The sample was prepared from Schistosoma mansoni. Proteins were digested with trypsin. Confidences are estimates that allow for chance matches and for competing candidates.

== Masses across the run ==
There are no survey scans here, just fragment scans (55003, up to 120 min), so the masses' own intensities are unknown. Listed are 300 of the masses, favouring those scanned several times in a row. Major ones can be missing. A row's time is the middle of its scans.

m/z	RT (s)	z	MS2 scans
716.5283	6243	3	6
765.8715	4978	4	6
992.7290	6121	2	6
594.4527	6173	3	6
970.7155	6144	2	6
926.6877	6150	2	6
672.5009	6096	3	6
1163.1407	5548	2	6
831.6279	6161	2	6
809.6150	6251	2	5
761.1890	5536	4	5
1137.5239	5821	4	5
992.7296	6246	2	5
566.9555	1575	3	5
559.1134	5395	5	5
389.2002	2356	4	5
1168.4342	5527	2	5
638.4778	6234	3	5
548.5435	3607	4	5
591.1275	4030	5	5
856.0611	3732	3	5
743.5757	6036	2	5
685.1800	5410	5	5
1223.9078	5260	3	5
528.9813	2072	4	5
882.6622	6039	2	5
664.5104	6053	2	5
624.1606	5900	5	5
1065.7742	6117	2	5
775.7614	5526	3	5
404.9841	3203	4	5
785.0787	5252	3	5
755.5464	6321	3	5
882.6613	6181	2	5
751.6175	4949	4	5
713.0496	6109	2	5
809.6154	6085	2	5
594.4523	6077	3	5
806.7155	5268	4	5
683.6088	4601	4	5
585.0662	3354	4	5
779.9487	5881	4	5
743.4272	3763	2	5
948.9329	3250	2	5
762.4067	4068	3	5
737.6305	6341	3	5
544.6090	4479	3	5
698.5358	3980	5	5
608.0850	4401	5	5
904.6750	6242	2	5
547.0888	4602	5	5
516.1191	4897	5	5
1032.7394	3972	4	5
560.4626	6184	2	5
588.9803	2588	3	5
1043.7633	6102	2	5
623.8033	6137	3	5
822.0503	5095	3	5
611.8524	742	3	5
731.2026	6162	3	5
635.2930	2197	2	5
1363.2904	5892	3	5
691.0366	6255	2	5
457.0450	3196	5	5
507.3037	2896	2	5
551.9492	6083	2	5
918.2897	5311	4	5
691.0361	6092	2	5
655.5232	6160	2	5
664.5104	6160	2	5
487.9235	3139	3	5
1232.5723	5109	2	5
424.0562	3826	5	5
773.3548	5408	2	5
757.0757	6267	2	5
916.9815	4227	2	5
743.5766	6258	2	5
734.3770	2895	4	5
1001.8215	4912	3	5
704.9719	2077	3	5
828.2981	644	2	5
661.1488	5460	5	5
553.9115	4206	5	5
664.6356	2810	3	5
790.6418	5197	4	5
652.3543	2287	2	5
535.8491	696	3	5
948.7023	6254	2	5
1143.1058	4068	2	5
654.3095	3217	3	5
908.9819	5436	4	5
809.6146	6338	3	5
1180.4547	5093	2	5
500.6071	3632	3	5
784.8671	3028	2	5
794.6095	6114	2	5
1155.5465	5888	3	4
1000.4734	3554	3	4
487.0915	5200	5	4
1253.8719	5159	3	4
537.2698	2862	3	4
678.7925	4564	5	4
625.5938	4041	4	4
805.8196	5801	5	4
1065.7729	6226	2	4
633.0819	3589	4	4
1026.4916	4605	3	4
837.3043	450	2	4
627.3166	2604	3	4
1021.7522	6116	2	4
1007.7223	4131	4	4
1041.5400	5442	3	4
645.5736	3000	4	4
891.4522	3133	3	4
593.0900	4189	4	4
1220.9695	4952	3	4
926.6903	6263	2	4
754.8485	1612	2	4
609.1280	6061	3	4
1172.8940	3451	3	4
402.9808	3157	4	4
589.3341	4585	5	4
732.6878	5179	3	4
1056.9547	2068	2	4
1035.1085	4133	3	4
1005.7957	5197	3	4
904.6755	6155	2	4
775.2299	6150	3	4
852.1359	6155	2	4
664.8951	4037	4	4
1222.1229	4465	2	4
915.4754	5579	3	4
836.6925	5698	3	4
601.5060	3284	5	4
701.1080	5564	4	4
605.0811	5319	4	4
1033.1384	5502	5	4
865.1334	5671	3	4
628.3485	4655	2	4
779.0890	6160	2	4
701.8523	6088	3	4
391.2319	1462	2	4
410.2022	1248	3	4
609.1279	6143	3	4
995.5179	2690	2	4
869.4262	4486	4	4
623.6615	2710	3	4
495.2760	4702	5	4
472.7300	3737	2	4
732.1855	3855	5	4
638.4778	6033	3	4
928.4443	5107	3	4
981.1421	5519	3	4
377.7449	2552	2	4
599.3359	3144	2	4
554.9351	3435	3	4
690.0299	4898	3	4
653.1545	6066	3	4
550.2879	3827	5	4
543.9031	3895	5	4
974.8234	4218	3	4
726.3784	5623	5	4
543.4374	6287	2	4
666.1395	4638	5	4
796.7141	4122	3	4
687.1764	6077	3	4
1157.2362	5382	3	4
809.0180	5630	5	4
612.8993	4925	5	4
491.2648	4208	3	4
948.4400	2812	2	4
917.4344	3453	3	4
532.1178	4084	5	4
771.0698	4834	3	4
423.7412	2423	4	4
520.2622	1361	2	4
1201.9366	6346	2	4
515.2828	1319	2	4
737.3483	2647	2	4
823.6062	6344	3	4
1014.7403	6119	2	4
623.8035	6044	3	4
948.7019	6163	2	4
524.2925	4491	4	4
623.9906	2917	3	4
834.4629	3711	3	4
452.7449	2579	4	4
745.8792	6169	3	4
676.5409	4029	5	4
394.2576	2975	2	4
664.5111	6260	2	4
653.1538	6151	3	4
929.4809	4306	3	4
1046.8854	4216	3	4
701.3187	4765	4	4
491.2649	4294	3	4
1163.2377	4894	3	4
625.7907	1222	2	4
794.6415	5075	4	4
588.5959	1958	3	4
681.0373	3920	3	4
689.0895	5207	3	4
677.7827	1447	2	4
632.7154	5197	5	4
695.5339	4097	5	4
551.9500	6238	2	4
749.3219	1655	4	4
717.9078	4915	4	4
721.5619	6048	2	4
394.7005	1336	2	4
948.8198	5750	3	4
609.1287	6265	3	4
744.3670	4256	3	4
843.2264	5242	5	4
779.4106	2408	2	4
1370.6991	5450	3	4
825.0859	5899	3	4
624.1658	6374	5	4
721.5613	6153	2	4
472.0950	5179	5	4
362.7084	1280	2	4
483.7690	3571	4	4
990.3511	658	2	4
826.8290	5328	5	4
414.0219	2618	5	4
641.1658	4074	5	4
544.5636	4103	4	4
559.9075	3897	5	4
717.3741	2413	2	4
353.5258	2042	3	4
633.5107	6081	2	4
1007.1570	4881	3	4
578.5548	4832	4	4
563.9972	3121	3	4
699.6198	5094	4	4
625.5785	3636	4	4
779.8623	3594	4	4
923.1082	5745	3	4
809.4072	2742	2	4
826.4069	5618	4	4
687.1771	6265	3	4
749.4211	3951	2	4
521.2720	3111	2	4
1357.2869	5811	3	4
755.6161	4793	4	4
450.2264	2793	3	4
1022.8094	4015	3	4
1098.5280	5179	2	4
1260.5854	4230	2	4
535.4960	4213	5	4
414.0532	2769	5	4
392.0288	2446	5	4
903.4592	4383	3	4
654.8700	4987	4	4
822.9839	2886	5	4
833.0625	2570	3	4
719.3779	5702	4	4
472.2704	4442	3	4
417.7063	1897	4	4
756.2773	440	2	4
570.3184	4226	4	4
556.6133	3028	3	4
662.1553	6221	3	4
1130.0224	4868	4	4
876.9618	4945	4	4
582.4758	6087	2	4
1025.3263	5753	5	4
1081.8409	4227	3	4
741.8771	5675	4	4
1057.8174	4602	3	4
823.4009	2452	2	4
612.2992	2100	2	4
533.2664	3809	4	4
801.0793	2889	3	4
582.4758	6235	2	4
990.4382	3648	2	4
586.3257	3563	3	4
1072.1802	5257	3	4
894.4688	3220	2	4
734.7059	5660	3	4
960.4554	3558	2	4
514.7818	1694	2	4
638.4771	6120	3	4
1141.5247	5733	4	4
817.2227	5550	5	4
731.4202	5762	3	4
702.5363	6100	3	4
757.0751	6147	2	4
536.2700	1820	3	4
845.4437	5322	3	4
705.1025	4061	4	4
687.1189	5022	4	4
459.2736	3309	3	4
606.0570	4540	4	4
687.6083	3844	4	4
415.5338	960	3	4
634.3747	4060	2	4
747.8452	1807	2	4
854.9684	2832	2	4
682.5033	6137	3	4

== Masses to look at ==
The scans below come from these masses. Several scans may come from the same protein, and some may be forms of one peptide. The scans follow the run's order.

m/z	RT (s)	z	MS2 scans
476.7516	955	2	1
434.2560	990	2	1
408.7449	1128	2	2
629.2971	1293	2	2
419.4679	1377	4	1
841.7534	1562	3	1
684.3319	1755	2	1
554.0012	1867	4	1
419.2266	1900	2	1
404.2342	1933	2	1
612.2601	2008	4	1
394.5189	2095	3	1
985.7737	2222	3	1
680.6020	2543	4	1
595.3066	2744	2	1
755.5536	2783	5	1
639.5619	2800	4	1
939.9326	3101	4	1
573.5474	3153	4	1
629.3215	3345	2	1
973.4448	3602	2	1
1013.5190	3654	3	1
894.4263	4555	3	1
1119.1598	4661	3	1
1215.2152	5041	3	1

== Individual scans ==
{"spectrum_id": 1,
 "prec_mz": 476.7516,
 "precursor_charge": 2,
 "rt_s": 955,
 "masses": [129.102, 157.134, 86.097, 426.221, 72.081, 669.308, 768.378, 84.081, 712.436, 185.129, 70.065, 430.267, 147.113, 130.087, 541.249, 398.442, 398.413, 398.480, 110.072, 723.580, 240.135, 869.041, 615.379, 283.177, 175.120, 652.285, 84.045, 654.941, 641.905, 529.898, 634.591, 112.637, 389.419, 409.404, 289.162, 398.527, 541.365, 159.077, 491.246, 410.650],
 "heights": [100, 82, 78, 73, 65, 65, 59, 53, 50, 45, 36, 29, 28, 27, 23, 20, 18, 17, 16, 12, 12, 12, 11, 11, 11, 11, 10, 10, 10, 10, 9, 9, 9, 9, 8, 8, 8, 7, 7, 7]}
Fragment matches:
72.081  imm(V)
84.045  imm(Q-NH3)
86.097  imm(L/I)
110.072  imm(H)
157.134  a2
175.120  y1
185.129  b2
289.162  y3
426.221  y4
541.249  y5
652.285  y6-NH3
669.308  y6
768.378  y7
Peptide candidates: {"AIVQDHGGR": "near certain"}
From: non-specific serine/threonine protein kinase (G4VR11)

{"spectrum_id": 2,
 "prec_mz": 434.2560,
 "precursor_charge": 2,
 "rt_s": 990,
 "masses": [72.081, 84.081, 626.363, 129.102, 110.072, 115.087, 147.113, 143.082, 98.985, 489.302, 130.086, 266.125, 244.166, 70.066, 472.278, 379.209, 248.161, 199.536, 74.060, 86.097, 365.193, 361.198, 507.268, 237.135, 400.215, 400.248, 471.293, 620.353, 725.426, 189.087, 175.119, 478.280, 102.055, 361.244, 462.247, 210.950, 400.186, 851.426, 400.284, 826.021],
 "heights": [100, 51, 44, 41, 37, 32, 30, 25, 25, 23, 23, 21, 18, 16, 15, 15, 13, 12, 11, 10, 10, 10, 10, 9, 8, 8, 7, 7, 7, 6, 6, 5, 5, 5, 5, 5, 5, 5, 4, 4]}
Fragment matches:
72.081  imm(V)
74.060  imm(T)
84.081  imm(K-NH3)
86.097  imm(L/I)
110.072  imm(H)
115.087  a2
129.102  y1-H2O
130.086  y1-NH3
143.082  b2
147.113  y1
237.135  int VH
248.161  y2
266.125  int HQ
361.244  y3
365.193  int VHQ
379.209  b4
471.293  y4-H2O
472.278  y4-NH3
478.280  int VHQL
489.302  y4
507.268  b5
620.353  b6
626.363  y5
725.426  y6
Peptide candidates: {"AAVHQLTK": "near certain"}
From: Dihydropteridine reductase (G4VCD7)

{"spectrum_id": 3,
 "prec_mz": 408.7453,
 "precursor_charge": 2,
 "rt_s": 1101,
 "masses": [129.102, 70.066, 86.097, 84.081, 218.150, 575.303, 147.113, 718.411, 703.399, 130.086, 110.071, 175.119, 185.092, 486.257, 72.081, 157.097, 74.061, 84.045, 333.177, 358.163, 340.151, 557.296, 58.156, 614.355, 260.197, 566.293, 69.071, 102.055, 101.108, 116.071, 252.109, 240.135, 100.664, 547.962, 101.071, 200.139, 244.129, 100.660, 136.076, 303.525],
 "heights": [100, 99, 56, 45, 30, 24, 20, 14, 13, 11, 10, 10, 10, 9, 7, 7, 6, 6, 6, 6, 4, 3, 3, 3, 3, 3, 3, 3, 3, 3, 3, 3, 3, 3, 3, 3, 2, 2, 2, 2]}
Fragment matches:
84.045  imm(E-H2O)
84.081  imm(K-NH3)
86.097  imm(L/I)
101.108  imm(K)
102.055  imm(E)
129.102  y1-H2O
130.086  y1-NH3
147.113  y1
200.139  y2-H2O
218.150  y2
333.177  y3
340.151  int ELD-H2O
358.163  int ELD
486.257  int KELD
557.296  y5-H2O
575.303  y5
703.399  y6
Peptide candidates: {"IKELDAK": "very likely"}

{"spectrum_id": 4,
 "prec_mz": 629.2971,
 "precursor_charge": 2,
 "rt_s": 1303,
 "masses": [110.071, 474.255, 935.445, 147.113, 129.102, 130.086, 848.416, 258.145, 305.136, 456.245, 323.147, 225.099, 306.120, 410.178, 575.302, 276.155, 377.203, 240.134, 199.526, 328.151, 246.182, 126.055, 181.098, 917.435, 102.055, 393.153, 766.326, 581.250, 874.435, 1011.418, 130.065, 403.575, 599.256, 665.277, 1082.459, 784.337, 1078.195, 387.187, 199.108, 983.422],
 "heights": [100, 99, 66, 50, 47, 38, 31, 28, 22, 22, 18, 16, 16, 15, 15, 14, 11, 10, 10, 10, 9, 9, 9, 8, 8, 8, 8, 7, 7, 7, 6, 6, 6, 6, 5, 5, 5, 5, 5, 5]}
Fragment matches:
102.055  imm(E)
110.071  imm(H)
129.102  y1-H2O
130.086  y1-NH3
147.113  y1
181.098  int TP-H2O
199.108  int TP
225.099  int HS
258.145  y2-H2O
276.155  y2
305.136  b3-H2O
306.120  b3-NH3
323.147  b3
328.151  int PTE
377.203  y3
393.153  b4-NH3
410.178  b4
456.245  y4-H2O
474.255  y4
575.302  y5
665.277  b6-H2O
766.326  b7-H2O
784.337  b7
848.416  y7
917.435  y8-H2O
935.445  y8
Peptide candidates: {"ANHSSWTPTEK": "near certain"}
From: Dihydropteridine reductase (G4VCD7)

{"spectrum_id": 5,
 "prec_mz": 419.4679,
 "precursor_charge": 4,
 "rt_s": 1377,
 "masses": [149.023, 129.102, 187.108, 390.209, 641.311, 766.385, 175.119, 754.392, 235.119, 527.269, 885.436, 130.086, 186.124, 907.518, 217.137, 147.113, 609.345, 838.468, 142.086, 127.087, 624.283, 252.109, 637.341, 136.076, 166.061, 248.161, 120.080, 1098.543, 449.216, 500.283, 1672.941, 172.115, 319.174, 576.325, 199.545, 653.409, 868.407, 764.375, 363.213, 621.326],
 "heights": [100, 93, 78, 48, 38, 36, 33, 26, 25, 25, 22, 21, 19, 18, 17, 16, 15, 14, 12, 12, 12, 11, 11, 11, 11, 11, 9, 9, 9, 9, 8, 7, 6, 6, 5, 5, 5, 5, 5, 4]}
Fragment matches:
175.119  y1
187.108  a2
363.213  int KPH
390.209  y3
527.269  y4
624.283  y5-NH3
641.311  y5
754.392  y6
868.407  y7-NH3
885.436  y7
1098.543  y9
Peptide candidates: {"DVKPHNVMINHSQR": "near certain"}
From: non-specific serine/threonine protein kinase (G4VR11)

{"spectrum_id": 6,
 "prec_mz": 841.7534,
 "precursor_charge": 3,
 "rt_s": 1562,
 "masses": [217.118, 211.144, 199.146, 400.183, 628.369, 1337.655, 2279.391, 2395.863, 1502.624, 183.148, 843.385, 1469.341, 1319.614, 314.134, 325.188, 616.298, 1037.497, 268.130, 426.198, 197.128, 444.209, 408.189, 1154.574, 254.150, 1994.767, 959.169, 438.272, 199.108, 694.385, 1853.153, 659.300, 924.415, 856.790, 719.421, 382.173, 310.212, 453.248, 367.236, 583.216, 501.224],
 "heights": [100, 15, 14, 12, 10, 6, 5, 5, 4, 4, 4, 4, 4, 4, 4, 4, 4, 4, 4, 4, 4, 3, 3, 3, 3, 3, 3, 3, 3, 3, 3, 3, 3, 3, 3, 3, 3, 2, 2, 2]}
Fragment matches:
183.148  a2
197.128  int PV
199.108  y2-H2O
211.144  b2
217.118  y2
254.150  int PVG
310.212  b3
314.134  y3-NH3
325.188  int PVGA
367.236  b4
400.183  int PSTN
438.272  b5
444.209  int PGSTT
453.248  int PVGAQ
501.224  y5-H2O
616.298  y6
694.385  b7
1037.497  b10
1319.614  b13-NH3
Peptide candidates: {"IPVGAQQNNDGNKKPGSTTPSTNPT": "very likely"}
From: non-specific serine/threonine protein kinase (G4VR11)

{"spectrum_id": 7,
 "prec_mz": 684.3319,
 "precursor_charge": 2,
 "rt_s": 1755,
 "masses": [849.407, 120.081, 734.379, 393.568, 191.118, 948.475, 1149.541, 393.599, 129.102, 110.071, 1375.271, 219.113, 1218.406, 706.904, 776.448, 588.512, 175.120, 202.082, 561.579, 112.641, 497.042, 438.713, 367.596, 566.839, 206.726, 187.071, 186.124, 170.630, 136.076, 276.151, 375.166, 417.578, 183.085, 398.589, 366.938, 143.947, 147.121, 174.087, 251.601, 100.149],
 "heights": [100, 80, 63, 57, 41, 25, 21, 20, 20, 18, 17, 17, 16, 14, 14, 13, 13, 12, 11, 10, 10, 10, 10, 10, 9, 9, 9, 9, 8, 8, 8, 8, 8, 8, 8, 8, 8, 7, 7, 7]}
Fragment matches:
120.081  imm(F)
174.087  int SN-CO
175.120  y1
191.118  a2
202.082  int SN
219.113  b2
734.379  y7
849.407  y8
948.475  y9
1149.541  y11
Peptide candidates: {"FASNVDTNTGVSR": "very likely"}
From: CCR4-NOT transcription complex subunit 1 (A0A5K4F2V8)

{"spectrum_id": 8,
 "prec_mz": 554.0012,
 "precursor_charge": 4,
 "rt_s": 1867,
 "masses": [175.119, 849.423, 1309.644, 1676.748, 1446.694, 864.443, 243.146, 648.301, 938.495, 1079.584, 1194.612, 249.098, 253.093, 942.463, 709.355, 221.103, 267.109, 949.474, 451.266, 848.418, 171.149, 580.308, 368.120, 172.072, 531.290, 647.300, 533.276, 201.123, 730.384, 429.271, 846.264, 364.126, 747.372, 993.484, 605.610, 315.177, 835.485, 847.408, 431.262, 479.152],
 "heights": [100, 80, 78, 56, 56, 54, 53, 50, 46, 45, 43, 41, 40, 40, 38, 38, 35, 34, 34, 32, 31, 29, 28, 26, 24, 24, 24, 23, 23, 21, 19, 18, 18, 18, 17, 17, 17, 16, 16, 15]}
Fragment matches:
172.072  b3
175.119  y1
249.098  int EH-H2O
253.093  int HD
267.109  int EH
368.120  int HDD
451.266  y3
531.290  y8-H2O 2+
580.308  y4
709.355  y5
848.418  y6-NH3
949.474  y7-NH3
1079.584  y8
1194.612  y9
1309.644  y10
1446.694  y11
1676.748  y13
Peptide candidates: {"GGGVEHDDHDDITREELYR": "near certain"}
From: NADH dehydrogenase [ubiquinone] 1 beta subcomplex subunit 10 (G4VK46)

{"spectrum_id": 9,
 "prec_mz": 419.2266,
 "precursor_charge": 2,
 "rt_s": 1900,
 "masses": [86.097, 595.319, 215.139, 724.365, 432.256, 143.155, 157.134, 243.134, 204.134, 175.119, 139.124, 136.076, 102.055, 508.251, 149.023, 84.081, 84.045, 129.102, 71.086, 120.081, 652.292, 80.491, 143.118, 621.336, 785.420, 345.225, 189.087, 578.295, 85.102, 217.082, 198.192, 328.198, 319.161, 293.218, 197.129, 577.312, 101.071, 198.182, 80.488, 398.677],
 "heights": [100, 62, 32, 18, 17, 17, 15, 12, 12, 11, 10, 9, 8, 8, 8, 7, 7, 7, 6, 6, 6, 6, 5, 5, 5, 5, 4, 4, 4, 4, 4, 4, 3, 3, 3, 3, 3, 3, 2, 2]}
Fragment matches:
84.045  imm(E-H2O)
86.097  imm(L/I)
102.055  imm(E)
136.076  imm(Y)
175.119  y1
215.139  a2
243.134  b2
328.198  y3-NH3
345.225  y3
432.256  y4
577.312  y5-H2O
578.295  y5-NH3
595.319  y5
724.365  y6
Peptide candidates: {"LEYSGIR": "near certain"}
From: Putative rhoptry associated membrane antigen (A0A3Q0KHA7)

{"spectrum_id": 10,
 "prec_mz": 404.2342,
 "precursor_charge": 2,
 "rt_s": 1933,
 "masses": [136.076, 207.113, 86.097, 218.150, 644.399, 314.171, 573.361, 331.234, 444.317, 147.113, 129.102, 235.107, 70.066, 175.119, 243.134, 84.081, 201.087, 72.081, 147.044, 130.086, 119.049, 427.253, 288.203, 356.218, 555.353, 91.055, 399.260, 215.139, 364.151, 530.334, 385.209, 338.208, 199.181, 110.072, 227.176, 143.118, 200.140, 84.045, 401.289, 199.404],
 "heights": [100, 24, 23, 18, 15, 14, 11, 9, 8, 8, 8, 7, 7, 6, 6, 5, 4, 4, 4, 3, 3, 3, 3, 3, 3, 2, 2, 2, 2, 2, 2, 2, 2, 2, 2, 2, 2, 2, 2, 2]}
Fragment matches:
84.045  imm(E-H2O)
84.081  imm(K-NH3)
86.097  imm(L/I)
129.102  y1-H2O
130.086  y1-NH3
136.076  imm(Y)
147.113  y1
199.181  int LI-CO
200.140  y2-H2O
201.087  int AE
207.113  a2
215.139  int EL-CO
218.150  y2
227.176  int LI
235.107  b2
243.134  int EL
314.171  int AEL
331.234  y3
338.208  int ELI-H2O
356.218  int ELI
364.151  b3
427.253  int AELI
444.317  y4
555.353  y5-H2O
573.361  y5
644.399  y6
Peptide candidates: {"YAELIAK": "near certain"}
From: Putative rhoptry associated membrane antigen (A0A3Q0KHA7)

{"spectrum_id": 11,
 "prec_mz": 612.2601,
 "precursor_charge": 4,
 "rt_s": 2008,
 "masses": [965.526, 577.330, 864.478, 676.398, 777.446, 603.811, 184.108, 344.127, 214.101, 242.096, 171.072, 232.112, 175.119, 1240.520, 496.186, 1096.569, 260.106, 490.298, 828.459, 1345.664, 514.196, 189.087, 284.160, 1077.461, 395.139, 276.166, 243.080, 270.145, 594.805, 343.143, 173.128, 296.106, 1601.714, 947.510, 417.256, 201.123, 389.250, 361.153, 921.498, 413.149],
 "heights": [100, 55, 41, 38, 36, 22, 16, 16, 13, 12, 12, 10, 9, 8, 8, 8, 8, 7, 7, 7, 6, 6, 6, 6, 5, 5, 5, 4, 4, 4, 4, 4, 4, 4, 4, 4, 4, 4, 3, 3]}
Fragment matches:
175.119  y1
189.087  b2
270.145  b3-H2O
417.256  y3
1077.461  y9
1240.520  y10
Peptide candidates: {"STVEC(cam)YVTEHYSNDNDDNKR": "very likely"}
From: Putative rhoptry associated membrane antigen (A0A3Q0KHA7)
Likely also present: QMTSTVSTLTR, 2+, precursor 612.82. Ions: b2 260.106, y2 276.166, b3 361.153, y3 389.250, y4 490.298, y5 577.330, y6 676.398, y7 777.446, y8 864.478, y9 965.526, y10 1096.569

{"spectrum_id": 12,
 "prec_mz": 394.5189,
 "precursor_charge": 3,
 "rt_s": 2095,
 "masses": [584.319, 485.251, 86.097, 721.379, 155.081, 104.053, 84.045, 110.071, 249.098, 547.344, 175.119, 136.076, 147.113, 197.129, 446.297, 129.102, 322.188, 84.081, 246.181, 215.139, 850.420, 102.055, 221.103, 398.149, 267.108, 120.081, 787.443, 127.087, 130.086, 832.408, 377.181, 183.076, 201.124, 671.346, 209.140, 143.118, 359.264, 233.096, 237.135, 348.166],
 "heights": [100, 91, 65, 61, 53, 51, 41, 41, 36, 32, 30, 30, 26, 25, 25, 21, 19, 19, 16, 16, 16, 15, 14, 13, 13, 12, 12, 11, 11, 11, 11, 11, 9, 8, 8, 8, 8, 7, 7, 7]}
Fragment matches:
84.045  imm(E-H2O)
102.055  a1
104.053  imm(M)
110.071  imm(H)
120.081  imm(F)
136.076  imm(Y)
175.119  y1
183.076  b2-H2O
209.140  int HV-CO
237.135  int HV
249.098  int EH-H2O
267.108  int EH
322.188  y2
398.149  int MEH
485.251  y3
584.319  y4
721.379  y5
832.408  y6-H2O
850.420  y6
Peptide candidates: {"EAMEHVYFR": "near certain"}
From: non-specific serine/threonine protein kinase (G4VR11)

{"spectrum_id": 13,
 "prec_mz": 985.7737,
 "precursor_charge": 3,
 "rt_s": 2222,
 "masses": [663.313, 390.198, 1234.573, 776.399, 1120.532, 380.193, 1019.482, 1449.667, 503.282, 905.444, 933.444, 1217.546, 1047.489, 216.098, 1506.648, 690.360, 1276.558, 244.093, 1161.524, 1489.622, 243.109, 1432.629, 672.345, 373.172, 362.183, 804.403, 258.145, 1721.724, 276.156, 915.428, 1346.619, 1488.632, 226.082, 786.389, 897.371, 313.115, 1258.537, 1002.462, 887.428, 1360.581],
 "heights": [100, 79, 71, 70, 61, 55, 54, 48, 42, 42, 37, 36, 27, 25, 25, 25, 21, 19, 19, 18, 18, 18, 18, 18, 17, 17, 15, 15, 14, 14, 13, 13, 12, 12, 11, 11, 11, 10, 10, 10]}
Fragment matches:
216.098  int SQ
226.082  int NE-H2O
243.109  int QN
244.093  int NE
258.145  y2-H2O
276.156  y2
362.183  b3-H2O
373.172  y3-NH3
380.193  b3
390.198  y3
503.282  y4
663.313  y5
672.345  b6-H2O
690.360  b6
776.399  y6
786.389  b7-H2O
804.403  b7
887.428  y7-H2O
905.444  y7
915.428  b8-H2O
933.444  b8
1002.462  y8-NH3
1019.482  y8
1047.489  b9
1120.532  y9
1161.524  b10
1217.546  y10-NH3
1234.573  y10
1258.537  b11-H2O
1276.558  b11
1360.581  b12-NH3
1432.629  y12-NH3
1449.667  y12
1488.632  b13-H2O
1489.622  b13-NH3
1506.648  b13
1721.724  b15
Peptide candidates: {"EIHPNVNENNDTESQNTNELC(cam)INEK": "near certain"}
From: Putative rhoptry associated membrane antigen (A0A3Q0KHA7)

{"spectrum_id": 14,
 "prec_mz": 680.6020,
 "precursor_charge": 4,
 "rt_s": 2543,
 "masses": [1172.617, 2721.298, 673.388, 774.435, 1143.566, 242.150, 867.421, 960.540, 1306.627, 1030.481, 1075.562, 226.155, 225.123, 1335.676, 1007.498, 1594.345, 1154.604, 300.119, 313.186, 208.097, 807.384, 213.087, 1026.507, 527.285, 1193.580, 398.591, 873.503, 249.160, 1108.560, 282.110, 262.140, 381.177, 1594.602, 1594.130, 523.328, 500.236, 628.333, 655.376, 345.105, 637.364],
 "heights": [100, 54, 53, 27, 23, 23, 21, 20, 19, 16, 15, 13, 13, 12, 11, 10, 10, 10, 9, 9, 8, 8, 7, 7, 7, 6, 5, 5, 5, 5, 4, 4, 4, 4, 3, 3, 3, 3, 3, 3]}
Fragment matches:
213.087  int PD
225.123  b2-NH3
226.155  int PK
242.150  b2
262.140  y2
282.110  int PDS-H2O
300.119  int PDS
313.186  int PSK
345.105  int NDD
500.236  int PDSVT
523.328  int PKPTV
527.285  int PSKVD
637.364  int PKPTVN
655.376  y6-H2O
673.388  y6
774.435  y7
873.503  y8
960.540  y9
1075.562  y10
1108.560  b10
1154.604  y11-H2O
1172.617  y11
1335.676  y12
Peptide candidates: {"LQPKPTVNDDYLYPDSVTPSKVDK": "very likely"}
From: Putative rhoptry associated membrane antigen (A0A3Q0KHA7)

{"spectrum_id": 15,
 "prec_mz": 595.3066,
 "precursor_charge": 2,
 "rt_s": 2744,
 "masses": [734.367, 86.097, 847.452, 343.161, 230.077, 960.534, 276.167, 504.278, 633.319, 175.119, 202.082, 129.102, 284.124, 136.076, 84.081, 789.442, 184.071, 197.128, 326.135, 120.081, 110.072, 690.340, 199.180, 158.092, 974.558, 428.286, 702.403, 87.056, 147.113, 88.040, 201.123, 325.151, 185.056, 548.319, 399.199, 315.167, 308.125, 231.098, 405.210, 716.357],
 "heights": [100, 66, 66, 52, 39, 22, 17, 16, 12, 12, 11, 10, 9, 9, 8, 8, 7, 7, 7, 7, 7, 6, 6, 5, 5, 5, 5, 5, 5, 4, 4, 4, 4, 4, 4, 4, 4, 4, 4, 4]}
Fragment matches:
86.097  imm(L/I)
87.056  a1
88.040  imm(D)
158.092  y1-NH3
175.119  y1
202.082  a2
230.077  b2
231.098  int TE
276.167  y2
315.167  a3
325.151  b3-H2O
326.135  b3-NH3
343.161  b3
405.210  y3
504.278  y4
633.319  y5
716.357  y6-H2O
734.367  y6
847.452  y7
960.534  y8
Peptide candidates: {"NDLITEVETR": "near certain"}
From: Putative rhoptry associated membrane antigen (A0A3Q0KHA7)

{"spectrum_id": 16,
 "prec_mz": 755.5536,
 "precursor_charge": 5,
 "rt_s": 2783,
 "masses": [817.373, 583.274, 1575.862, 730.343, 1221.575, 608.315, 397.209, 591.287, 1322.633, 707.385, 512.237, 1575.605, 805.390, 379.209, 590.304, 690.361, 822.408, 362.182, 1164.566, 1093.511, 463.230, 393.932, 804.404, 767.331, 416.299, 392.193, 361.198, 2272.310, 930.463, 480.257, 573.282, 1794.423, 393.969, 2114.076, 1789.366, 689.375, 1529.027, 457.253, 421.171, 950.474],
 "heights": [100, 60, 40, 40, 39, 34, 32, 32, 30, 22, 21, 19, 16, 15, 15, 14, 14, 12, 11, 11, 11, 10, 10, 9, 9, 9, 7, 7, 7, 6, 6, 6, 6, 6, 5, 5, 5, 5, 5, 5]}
Fragment matches:
361.198  b3-H2O
362.182  b3-NH3
379.209  b3
397.209  y3
421.171  int SFAD
463.230  b4-NH3
480.257  b4
512.237  y4
583.274  y5
590.304  b5-H2O
591.287  b5-NH3
608.315  b5
689.375  b6-H2O
690.361  b6-NH3
707.385  b6
730.343  y6
804.404  b7-H2O
805.390  b7-NH3
817.373  y7
822.408  b7
930.463  y8
950.474  b8
1093.511  y9
1164.566  y10
1221.575  y11
1322.633  y12
Peptide candidates: {"QLHTQVDQNEEEIHNVPSESHTGAYISFADYSK": "near certain"}
From: Putative rhoptry associated membrane antigen (A0A3Q0KHA7)

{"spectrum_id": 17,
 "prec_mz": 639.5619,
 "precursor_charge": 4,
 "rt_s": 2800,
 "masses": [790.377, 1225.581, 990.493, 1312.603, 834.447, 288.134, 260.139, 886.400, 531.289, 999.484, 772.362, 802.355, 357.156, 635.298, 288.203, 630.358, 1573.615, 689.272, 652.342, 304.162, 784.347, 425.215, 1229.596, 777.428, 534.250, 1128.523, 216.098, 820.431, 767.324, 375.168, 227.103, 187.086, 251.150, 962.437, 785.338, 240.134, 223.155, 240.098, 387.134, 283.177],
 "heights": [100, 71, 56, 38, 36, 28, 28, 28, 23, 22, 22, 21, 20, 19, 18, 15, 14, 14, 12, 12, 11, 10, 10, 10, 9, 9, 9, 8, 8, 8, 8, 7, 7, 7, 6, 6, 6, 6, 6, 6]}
Fragment matches:
187.086  b3 2+
240.134  b2-H2O
304.162  y2
534.250  y4
635.298  y5
689.272  b6
772.362  y6
784.347  b7-H2O
785.338  b7-NH3
802.355  b7
886.400  y7
999.484  y8
1128.523  y9
1225.581  y10
1312.603  y11
Peptide candidates: {"EKDNSDLINTLSPELNHTTEER": "near certain"}
From: Putative rhoptry associated membrane antigen (A0A3Q0KHA7)
Likely also present: SSIHLNPAHQEIGSGGHGFVGGEIR, 4+, precursor 639.82. Ions: y2 288.203, b4 425.215, y5 531.289, y6 630.358, b6 652.342, y7 777.428, b8 820.431, y8 834.447, y13 1229.596

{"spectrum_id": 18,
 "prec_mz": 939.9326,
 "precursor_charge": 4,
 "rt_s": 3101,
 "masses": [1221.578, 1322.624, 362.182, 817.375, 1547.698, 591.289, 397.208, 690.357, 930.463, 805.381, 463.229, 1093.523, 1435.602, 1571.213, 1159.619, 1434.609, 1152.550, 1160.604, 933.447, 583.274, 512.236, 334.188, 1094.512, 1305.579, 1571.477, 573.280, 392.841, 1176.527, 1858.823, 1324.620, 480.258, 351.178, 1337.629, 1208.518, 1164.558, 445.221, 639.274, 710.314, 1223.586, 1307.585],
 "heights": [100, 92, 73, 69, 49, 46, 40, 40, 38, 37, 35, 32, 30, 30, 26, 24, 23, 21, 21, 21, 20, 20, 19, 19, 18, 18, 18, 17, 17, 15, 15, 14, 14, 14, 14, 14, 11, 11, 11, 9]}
Relative to scan 16, this peptide measures about 17.03 Da lighter. The peaks in common include that scan's y4, y5, y7, y8, y9, y10, y11 and y12. Shifted by that mass: that scan's b3 to 362.182, b4 to 463.229, b5 to 591.289, b6 to 690.357, b7 to 805.381.
Fragment matches:
334.188  a3
351.178  int HNV
362.182  b3
397.208  y3
445.221  b4-H2O
463.229  b4
480.258  int LHTQ
512.236  y4
573.280  b5-H2O
583.274  y5
591.289  b5
690.357  b6
805.381  b7
817.375  y7
930.463  y8
933.447  b8
1093.523  y9
1164.558  y10
1176.527  b10
1221.578  y11
1305.579  b11
1322.624  y12
1434.609  b12
1435.602  b12 13C
1547.698  b13
Peptide candidates: {"(pyro)-QLHTQVDQNEEEIHNVPSESHTGAYISFADYSK": "near certain"}
From: Putative rhoptry associated membrane antigen (A0A3Q0KHA7)
Likely also present: DLENANASLELAETSM(ox)R, 2+, precursor 940.44. Ions: y5 639.274, y6 710.314, y10 1152.550, y11 1223.586, y12 1337.629

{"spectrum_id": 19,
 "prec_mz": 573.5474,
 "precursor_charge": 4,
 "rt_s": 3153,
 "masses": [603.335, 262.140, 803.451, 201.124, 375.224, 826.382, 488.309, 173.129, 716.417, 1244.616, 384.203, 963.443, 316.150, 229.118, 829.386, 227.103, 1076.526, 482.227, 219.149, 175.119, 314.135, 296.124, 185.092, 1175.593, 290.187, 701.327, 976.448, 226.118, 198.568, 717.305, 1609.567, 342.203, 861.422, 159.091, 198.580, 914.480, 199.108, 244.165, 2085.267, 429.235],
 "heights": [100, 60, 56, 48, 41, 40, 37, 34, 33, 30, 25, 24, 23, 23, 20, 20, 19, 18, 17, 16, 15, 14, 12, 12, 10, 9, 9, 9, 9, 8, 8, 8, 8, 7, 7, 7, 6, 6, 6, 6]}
Fragment matches:
173.129  int SL-CO
185.092  int SP
199.108  int PE-CO
201.124  int SL
219.149  a2
227.103  int PE
229.118  int LD
262.140  y2
296.124  int SPE-H2O
314.135  int SPE
316.150  int SLD
342.203  int LDL
375.224  y3
384.203  b3
429.235  int SLDL
482.227  b8 2+
488.309  y4
603.335  y5
716.417  y6
803.451  y7
826.382  b7
914.480  y8-H2O
963.443  b8
1076.526  b9
1175.593  b10
1244.616  b11-H2O
Peptide candidates: {"FVHAENQHLVSPESLDLLDK": "near certain"}
From: non-specific serine/threonine protein kinase (G4VR11)

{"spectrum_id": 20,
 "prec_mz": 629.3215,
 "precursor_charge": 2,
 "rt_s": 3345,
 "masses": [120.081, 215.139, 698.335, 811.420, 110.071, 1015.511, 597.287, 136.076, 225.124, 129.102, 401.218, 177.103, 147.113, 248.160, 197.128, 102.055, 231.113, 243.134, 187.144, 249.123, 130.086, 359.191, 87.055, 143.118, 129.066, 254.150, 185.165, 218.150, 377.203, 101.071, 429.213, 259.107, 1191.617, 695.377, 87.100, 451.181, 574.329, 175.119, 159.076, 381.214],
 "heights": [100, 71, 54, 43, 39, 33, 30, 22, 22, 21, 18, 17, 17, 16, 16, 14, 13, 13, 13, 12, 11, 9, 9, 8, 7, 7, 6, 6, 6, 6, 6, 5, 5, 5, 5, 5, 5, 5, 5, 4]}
Fragment matches:
102.055  a1
120.081  imm(F)
129.102  y1-H2O
130.086  y1-NH3
136.076  imm(Y)
147.113  y1
159.076  int TG
215.139  a2
225.124  b2-H2O
243.134  b2
248.160  y2
359.191  y3-H2O
377.203  y3
429.213  b4-H2O
451.181  int TGYE
597.287  y5
698.335  y6
811.420  y7
1015.511  y9
Peptide candidates: {"ELGFLTGYETK": "near certain"}
From: Putative abc1 family (G4V8H4)

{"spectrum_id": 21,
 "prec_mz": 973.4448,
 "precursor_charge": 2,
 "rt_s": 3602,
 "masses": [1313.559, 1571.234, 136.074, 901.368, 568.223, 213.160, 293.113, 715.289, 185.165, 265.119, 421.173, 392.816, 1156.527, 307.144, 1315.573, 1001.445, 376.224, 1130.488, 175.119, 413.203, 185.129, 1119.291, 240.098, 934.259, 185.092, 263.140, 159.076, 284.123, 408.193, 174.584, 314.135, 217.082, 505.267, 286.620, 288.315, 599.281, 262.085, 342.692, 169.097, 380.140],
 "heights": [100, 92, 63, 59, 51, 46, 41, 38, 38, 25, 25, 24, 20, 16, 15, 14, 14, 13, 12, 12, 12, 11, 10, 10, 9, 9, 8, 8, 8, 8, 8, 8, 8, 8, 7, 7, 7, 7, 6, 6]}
Fragment matches:
136.074  imm(Y)
185.092  int PS
185.165  a2
213.160  b2
217.082  int SE
262.085  int C(cam)T
263.140  int VY
265.119  int YE-CO
293.113  int YE
307.144  y2
314.135  int PSE
376.224  b3
408.193  y3
413.203  int PSEV
421.173  int YEQ
505.267  b4
568.223  y4
599.281  int PSEVW
715.289  y5
901.368  y6
1313.559  y10
Peptide candidates: {"LVYEQPSEVWFC(cam)TC(cam)K": "near certain"}
From: Putative phosphoglucomutase (A0AA82MSR0)

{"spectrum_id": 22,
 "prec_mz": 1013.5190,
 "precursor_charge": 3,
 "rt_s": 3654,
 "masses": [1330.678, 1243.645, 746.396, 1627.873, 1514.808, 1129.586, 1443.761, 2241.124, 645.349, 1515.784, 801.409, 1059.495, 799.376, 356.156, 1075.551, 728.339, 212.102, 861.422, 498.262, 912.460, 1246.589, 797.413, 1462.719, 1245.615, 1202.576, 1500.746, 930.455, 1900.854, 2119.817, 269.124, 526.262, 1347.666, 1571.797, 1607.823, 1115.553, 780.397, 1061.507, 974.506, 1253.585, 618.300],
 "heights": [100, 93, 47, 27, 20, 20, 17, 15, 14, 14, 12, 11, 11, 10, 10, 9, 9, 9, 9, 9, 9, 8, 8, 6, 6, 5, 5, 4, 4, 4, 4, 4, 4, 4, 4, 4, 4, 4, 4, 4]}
Fragment matches:
212.102  int PN
269.124  int GPN
356.156  int GPNS
645.349  y5
746.396  y6
797.413  b9
861.422  y7
974.506  y8
1075.551  y9
1243.645  y11
1330.678  y12
1443.761  y13
1514.808  y14
1627.873  y15
Peptide candidates: {"SLAGPNSGLPNGSC(cam)VLAISPATLDTPMNRK": "very likely"}
From: Dihydropteridine reductase (G4VCD7)

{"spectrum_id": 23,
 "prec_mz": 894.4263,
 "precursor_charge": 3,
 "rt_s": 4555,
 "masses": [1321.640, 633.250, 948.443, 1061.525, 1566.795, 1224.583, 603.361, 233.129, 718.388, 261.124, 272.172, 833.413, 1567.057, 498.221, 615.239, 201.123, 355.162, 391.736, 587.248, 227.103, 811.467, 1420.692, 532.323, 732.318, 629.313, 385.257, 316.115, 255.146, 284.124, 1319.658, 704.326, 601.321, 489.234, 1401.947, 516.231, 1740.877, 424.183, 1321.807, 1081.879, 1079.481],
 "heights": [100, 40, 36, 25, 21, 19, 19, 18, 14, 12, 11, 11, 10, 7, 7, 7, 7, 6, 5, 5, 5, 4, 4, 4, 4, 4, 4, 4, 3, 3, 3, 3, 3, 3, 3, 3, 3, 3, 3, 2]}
Fragment matches:
201.123  b2
227.103  int PE
233.129  int PY-CO
255.146  y2-NH3
261.124  int PY
272.172  y2
284.124  int PEG
316.115  int EEG
355.162  int PEGA
385.257  y3
489.234  int PYID
498.221  b5-H2O
516.231  b5
532.323  y4
601.321  a6
603.361  y5
629.313  b6
633.250  int PEGAYD
718.388  y6
833.413  y7
948.443  y8
1061.525  y9
1224.583  y10
1321.640  y11
Peptide candidates: {"SLEEGIPEGAYDVPYIDDDAFLPR": "near certain"}
From: Putative rhoptry associated membrane antigen (A0A3Q0KHA7)

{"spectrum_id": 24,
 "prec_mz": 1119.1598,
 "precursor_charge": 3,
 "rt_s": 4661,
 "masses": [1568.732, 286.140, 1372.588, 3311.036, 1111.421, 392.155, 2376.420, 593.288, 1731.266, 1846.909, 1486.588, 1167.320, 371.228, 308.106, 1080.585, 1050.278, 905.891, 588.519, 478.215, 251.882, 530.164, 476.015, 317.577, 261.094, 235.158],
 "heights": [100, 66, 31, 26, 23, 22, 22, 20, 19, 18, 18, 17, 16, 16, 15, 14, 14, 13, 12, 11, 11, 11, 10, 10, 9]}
Fragment matches:
286.140  b3
478.215  int GIFC(cam)
593.288  y4
1111.421  y8
1486.588  y11
Peptide candidates: {"IDGIFC(cam)VAGGWVGGNAASHDFLENC(cam)DTMWR": "toss-up"}
From: Dihydropteridine reductase (G4VCD7), if the peptide is right

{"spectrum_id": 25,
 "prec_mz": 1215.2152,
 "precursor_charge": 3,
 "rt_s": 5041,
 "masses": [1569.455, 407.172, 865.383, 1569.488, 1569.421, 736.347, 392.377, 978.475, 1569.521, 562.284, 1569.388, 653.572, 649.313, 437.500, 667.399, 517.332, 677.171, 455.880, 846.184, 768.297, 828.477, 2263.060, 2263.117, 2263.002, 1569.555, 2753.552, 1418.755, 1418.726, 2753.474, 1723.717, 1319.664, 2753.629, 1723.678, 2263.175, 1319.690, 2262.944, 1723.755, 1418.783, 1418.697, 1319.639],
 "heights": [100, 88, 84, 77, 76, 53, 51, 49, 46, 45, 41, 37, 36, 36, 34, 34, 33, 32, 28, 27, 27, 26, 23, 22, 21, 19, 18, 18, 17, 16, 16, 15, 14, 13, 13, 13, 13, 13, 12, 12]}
Fragment matches:
407.172  b3
562.284  y5
649.313  y6
736.347  y7
865.383  y8
978.475  y9
1319.664  y12
1418.726  y13
Peptide candidates: {"GYWVC(cam)SVDFQENPDADENVVIEVLESSSAQEK": "very likely"}
From: Dihydropteridine reductase (G4VCD7)

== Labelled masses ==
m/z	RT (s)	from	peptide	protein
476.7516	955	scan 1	AIVQDHGGR	non-specific serine/threonine protein kinase (G4VR11)
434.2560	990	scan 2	AAVHQLTK	Dihydropteridine reductase (G4VCD7)
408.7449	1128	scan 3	IKELDAK	-
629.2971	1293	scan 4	ANHSSWTPTEK	Dihydropteridine reductase (G4VCD7)
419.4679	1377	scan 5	DVKPHNVMINHSQR	non-specific serine/threonine protein kinase (G4VR11)
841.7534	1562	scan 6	IPVGAQQNNDGNKKPGSTTPSTNPT	non-specific serine/threonine protein kinase (G4VR11)
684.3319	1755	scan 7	FASNVDTNTGVSR	CCR4-NOT transcription complex subunit 1 (A0A5K4F2V8)
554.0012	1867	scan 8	GGGVEHDDHDDITREELYR	NADH dehydrogenase [ubiquinone] 1 beta subcomplex subunit 10 (G4VK46)
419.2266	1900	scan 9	LEYSGIR	Putative rhoptry associated membrane antigen (A0A3Q0KHA7)
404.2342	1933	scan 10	YAELIAK	Putative rhoptry associated membrane antigen (A0A3Q0KHA7)
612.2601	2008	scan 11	STVEC(cam)YVTEHYSNDNDDNKR	Putative rhoptry associated membrane antigen (A0A3Q0KHA7)
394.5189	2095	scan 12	EAMEHVYFR	non-specific serine/threonine protein kinase (G4VR11)
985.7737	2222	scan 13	EIHPNVNENNDTESQNTNELC(cam)INEK	Putative rhoptry associated membrane antigen (A0A3Q0KHA7)
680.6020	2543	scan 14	LQPKPTVNDDYLYPDSVTPSKVDK	Putative rhoptry associated membrane antigen (A0A3Q0KHA7)
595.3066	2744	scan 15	NDLITEVETR	Putative rhoptry associated membrane antigen (A0A3Q0KHA7)
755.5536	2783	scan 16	QLHTQVDQNEEEIHNVPSESHTGAYISFADYSK	Putative rhoptry associated membrane antigen (A0A3Q0KHA7)
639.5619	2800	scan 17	EKDNSDLINTLSPELNHTTEER	Putative rhoptry associated membrane antigen (A0A3Q0KHA7)
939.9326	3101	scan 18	(pyro)-QLHTQVDQNEEEIHNVPSESHTGAYISFADYSK	Putative rhoptry associated membrane antigen (A0A3Q0KHA7)
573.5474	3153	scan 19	FVHAENQHLVSPESLDLLDK	non-specific serine/threonine protein kinase (G4VR11)
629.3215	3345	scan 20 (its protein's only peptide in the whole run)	ELGFLTGYETK	Putative abc1 family (G4V8H4) (rests on one peptide)
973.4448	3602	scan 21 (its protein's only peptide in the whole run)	LVYEQPSEVWFC(cam)TC(cam)K	Putative phosphoglucomutase (A0AA82MSR0) (rests on one peptide)
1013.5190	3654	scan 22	SLAGPNSGLPNGSC(cam)VLAISPATLDTPMNRK	Dihydropteridine reductase (G4VCD7)
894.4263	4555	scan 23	SLEEGIPEGAYDVPYIDDDAFLPR	Putative rhoptry associated membrane antigen (A0A3Q0KHA7)
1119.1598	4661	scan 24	IDGIFC(cam)VAGGWVGGNAASHDFLENC(cam)DTMWR (uncertain)	Dihydropteridine reductase (G4VCD7), if the peptide is right
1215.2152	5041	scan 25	GYWVC(cam)SVDFQENPDADENVVIEVLESSSAQEK	Dihydropteridine reductase (G4VCD7)

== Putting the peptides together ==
- Scans 1, 5, 6, 12 and 19: 5 peptides of non-specific serine/threonine protein kinase (G4VR11). These scans cover residues 154-167, 282-301 and 315-357 of its 357 residues.
- Scans 2, 4, 22 and 25: 4 peptides of Dihydropteridine reductase (G4VCD7). These scans cover residues 27-58, 148-185 and 190-200 of its 236 residues. Scan 24 may belong here too.
- Scans 9, 10, 11, 13, 14, 15, 16, 17, 18 and 23: 9 peptides of Putative rhoptry associated membrane antigen (A0A3Q0KHA7). These scans cover residues 70-79, 96-120, 217-223, 373-405, 426-447, 581-600, 679-685, 744-767 and 773-796 of its 901 residues.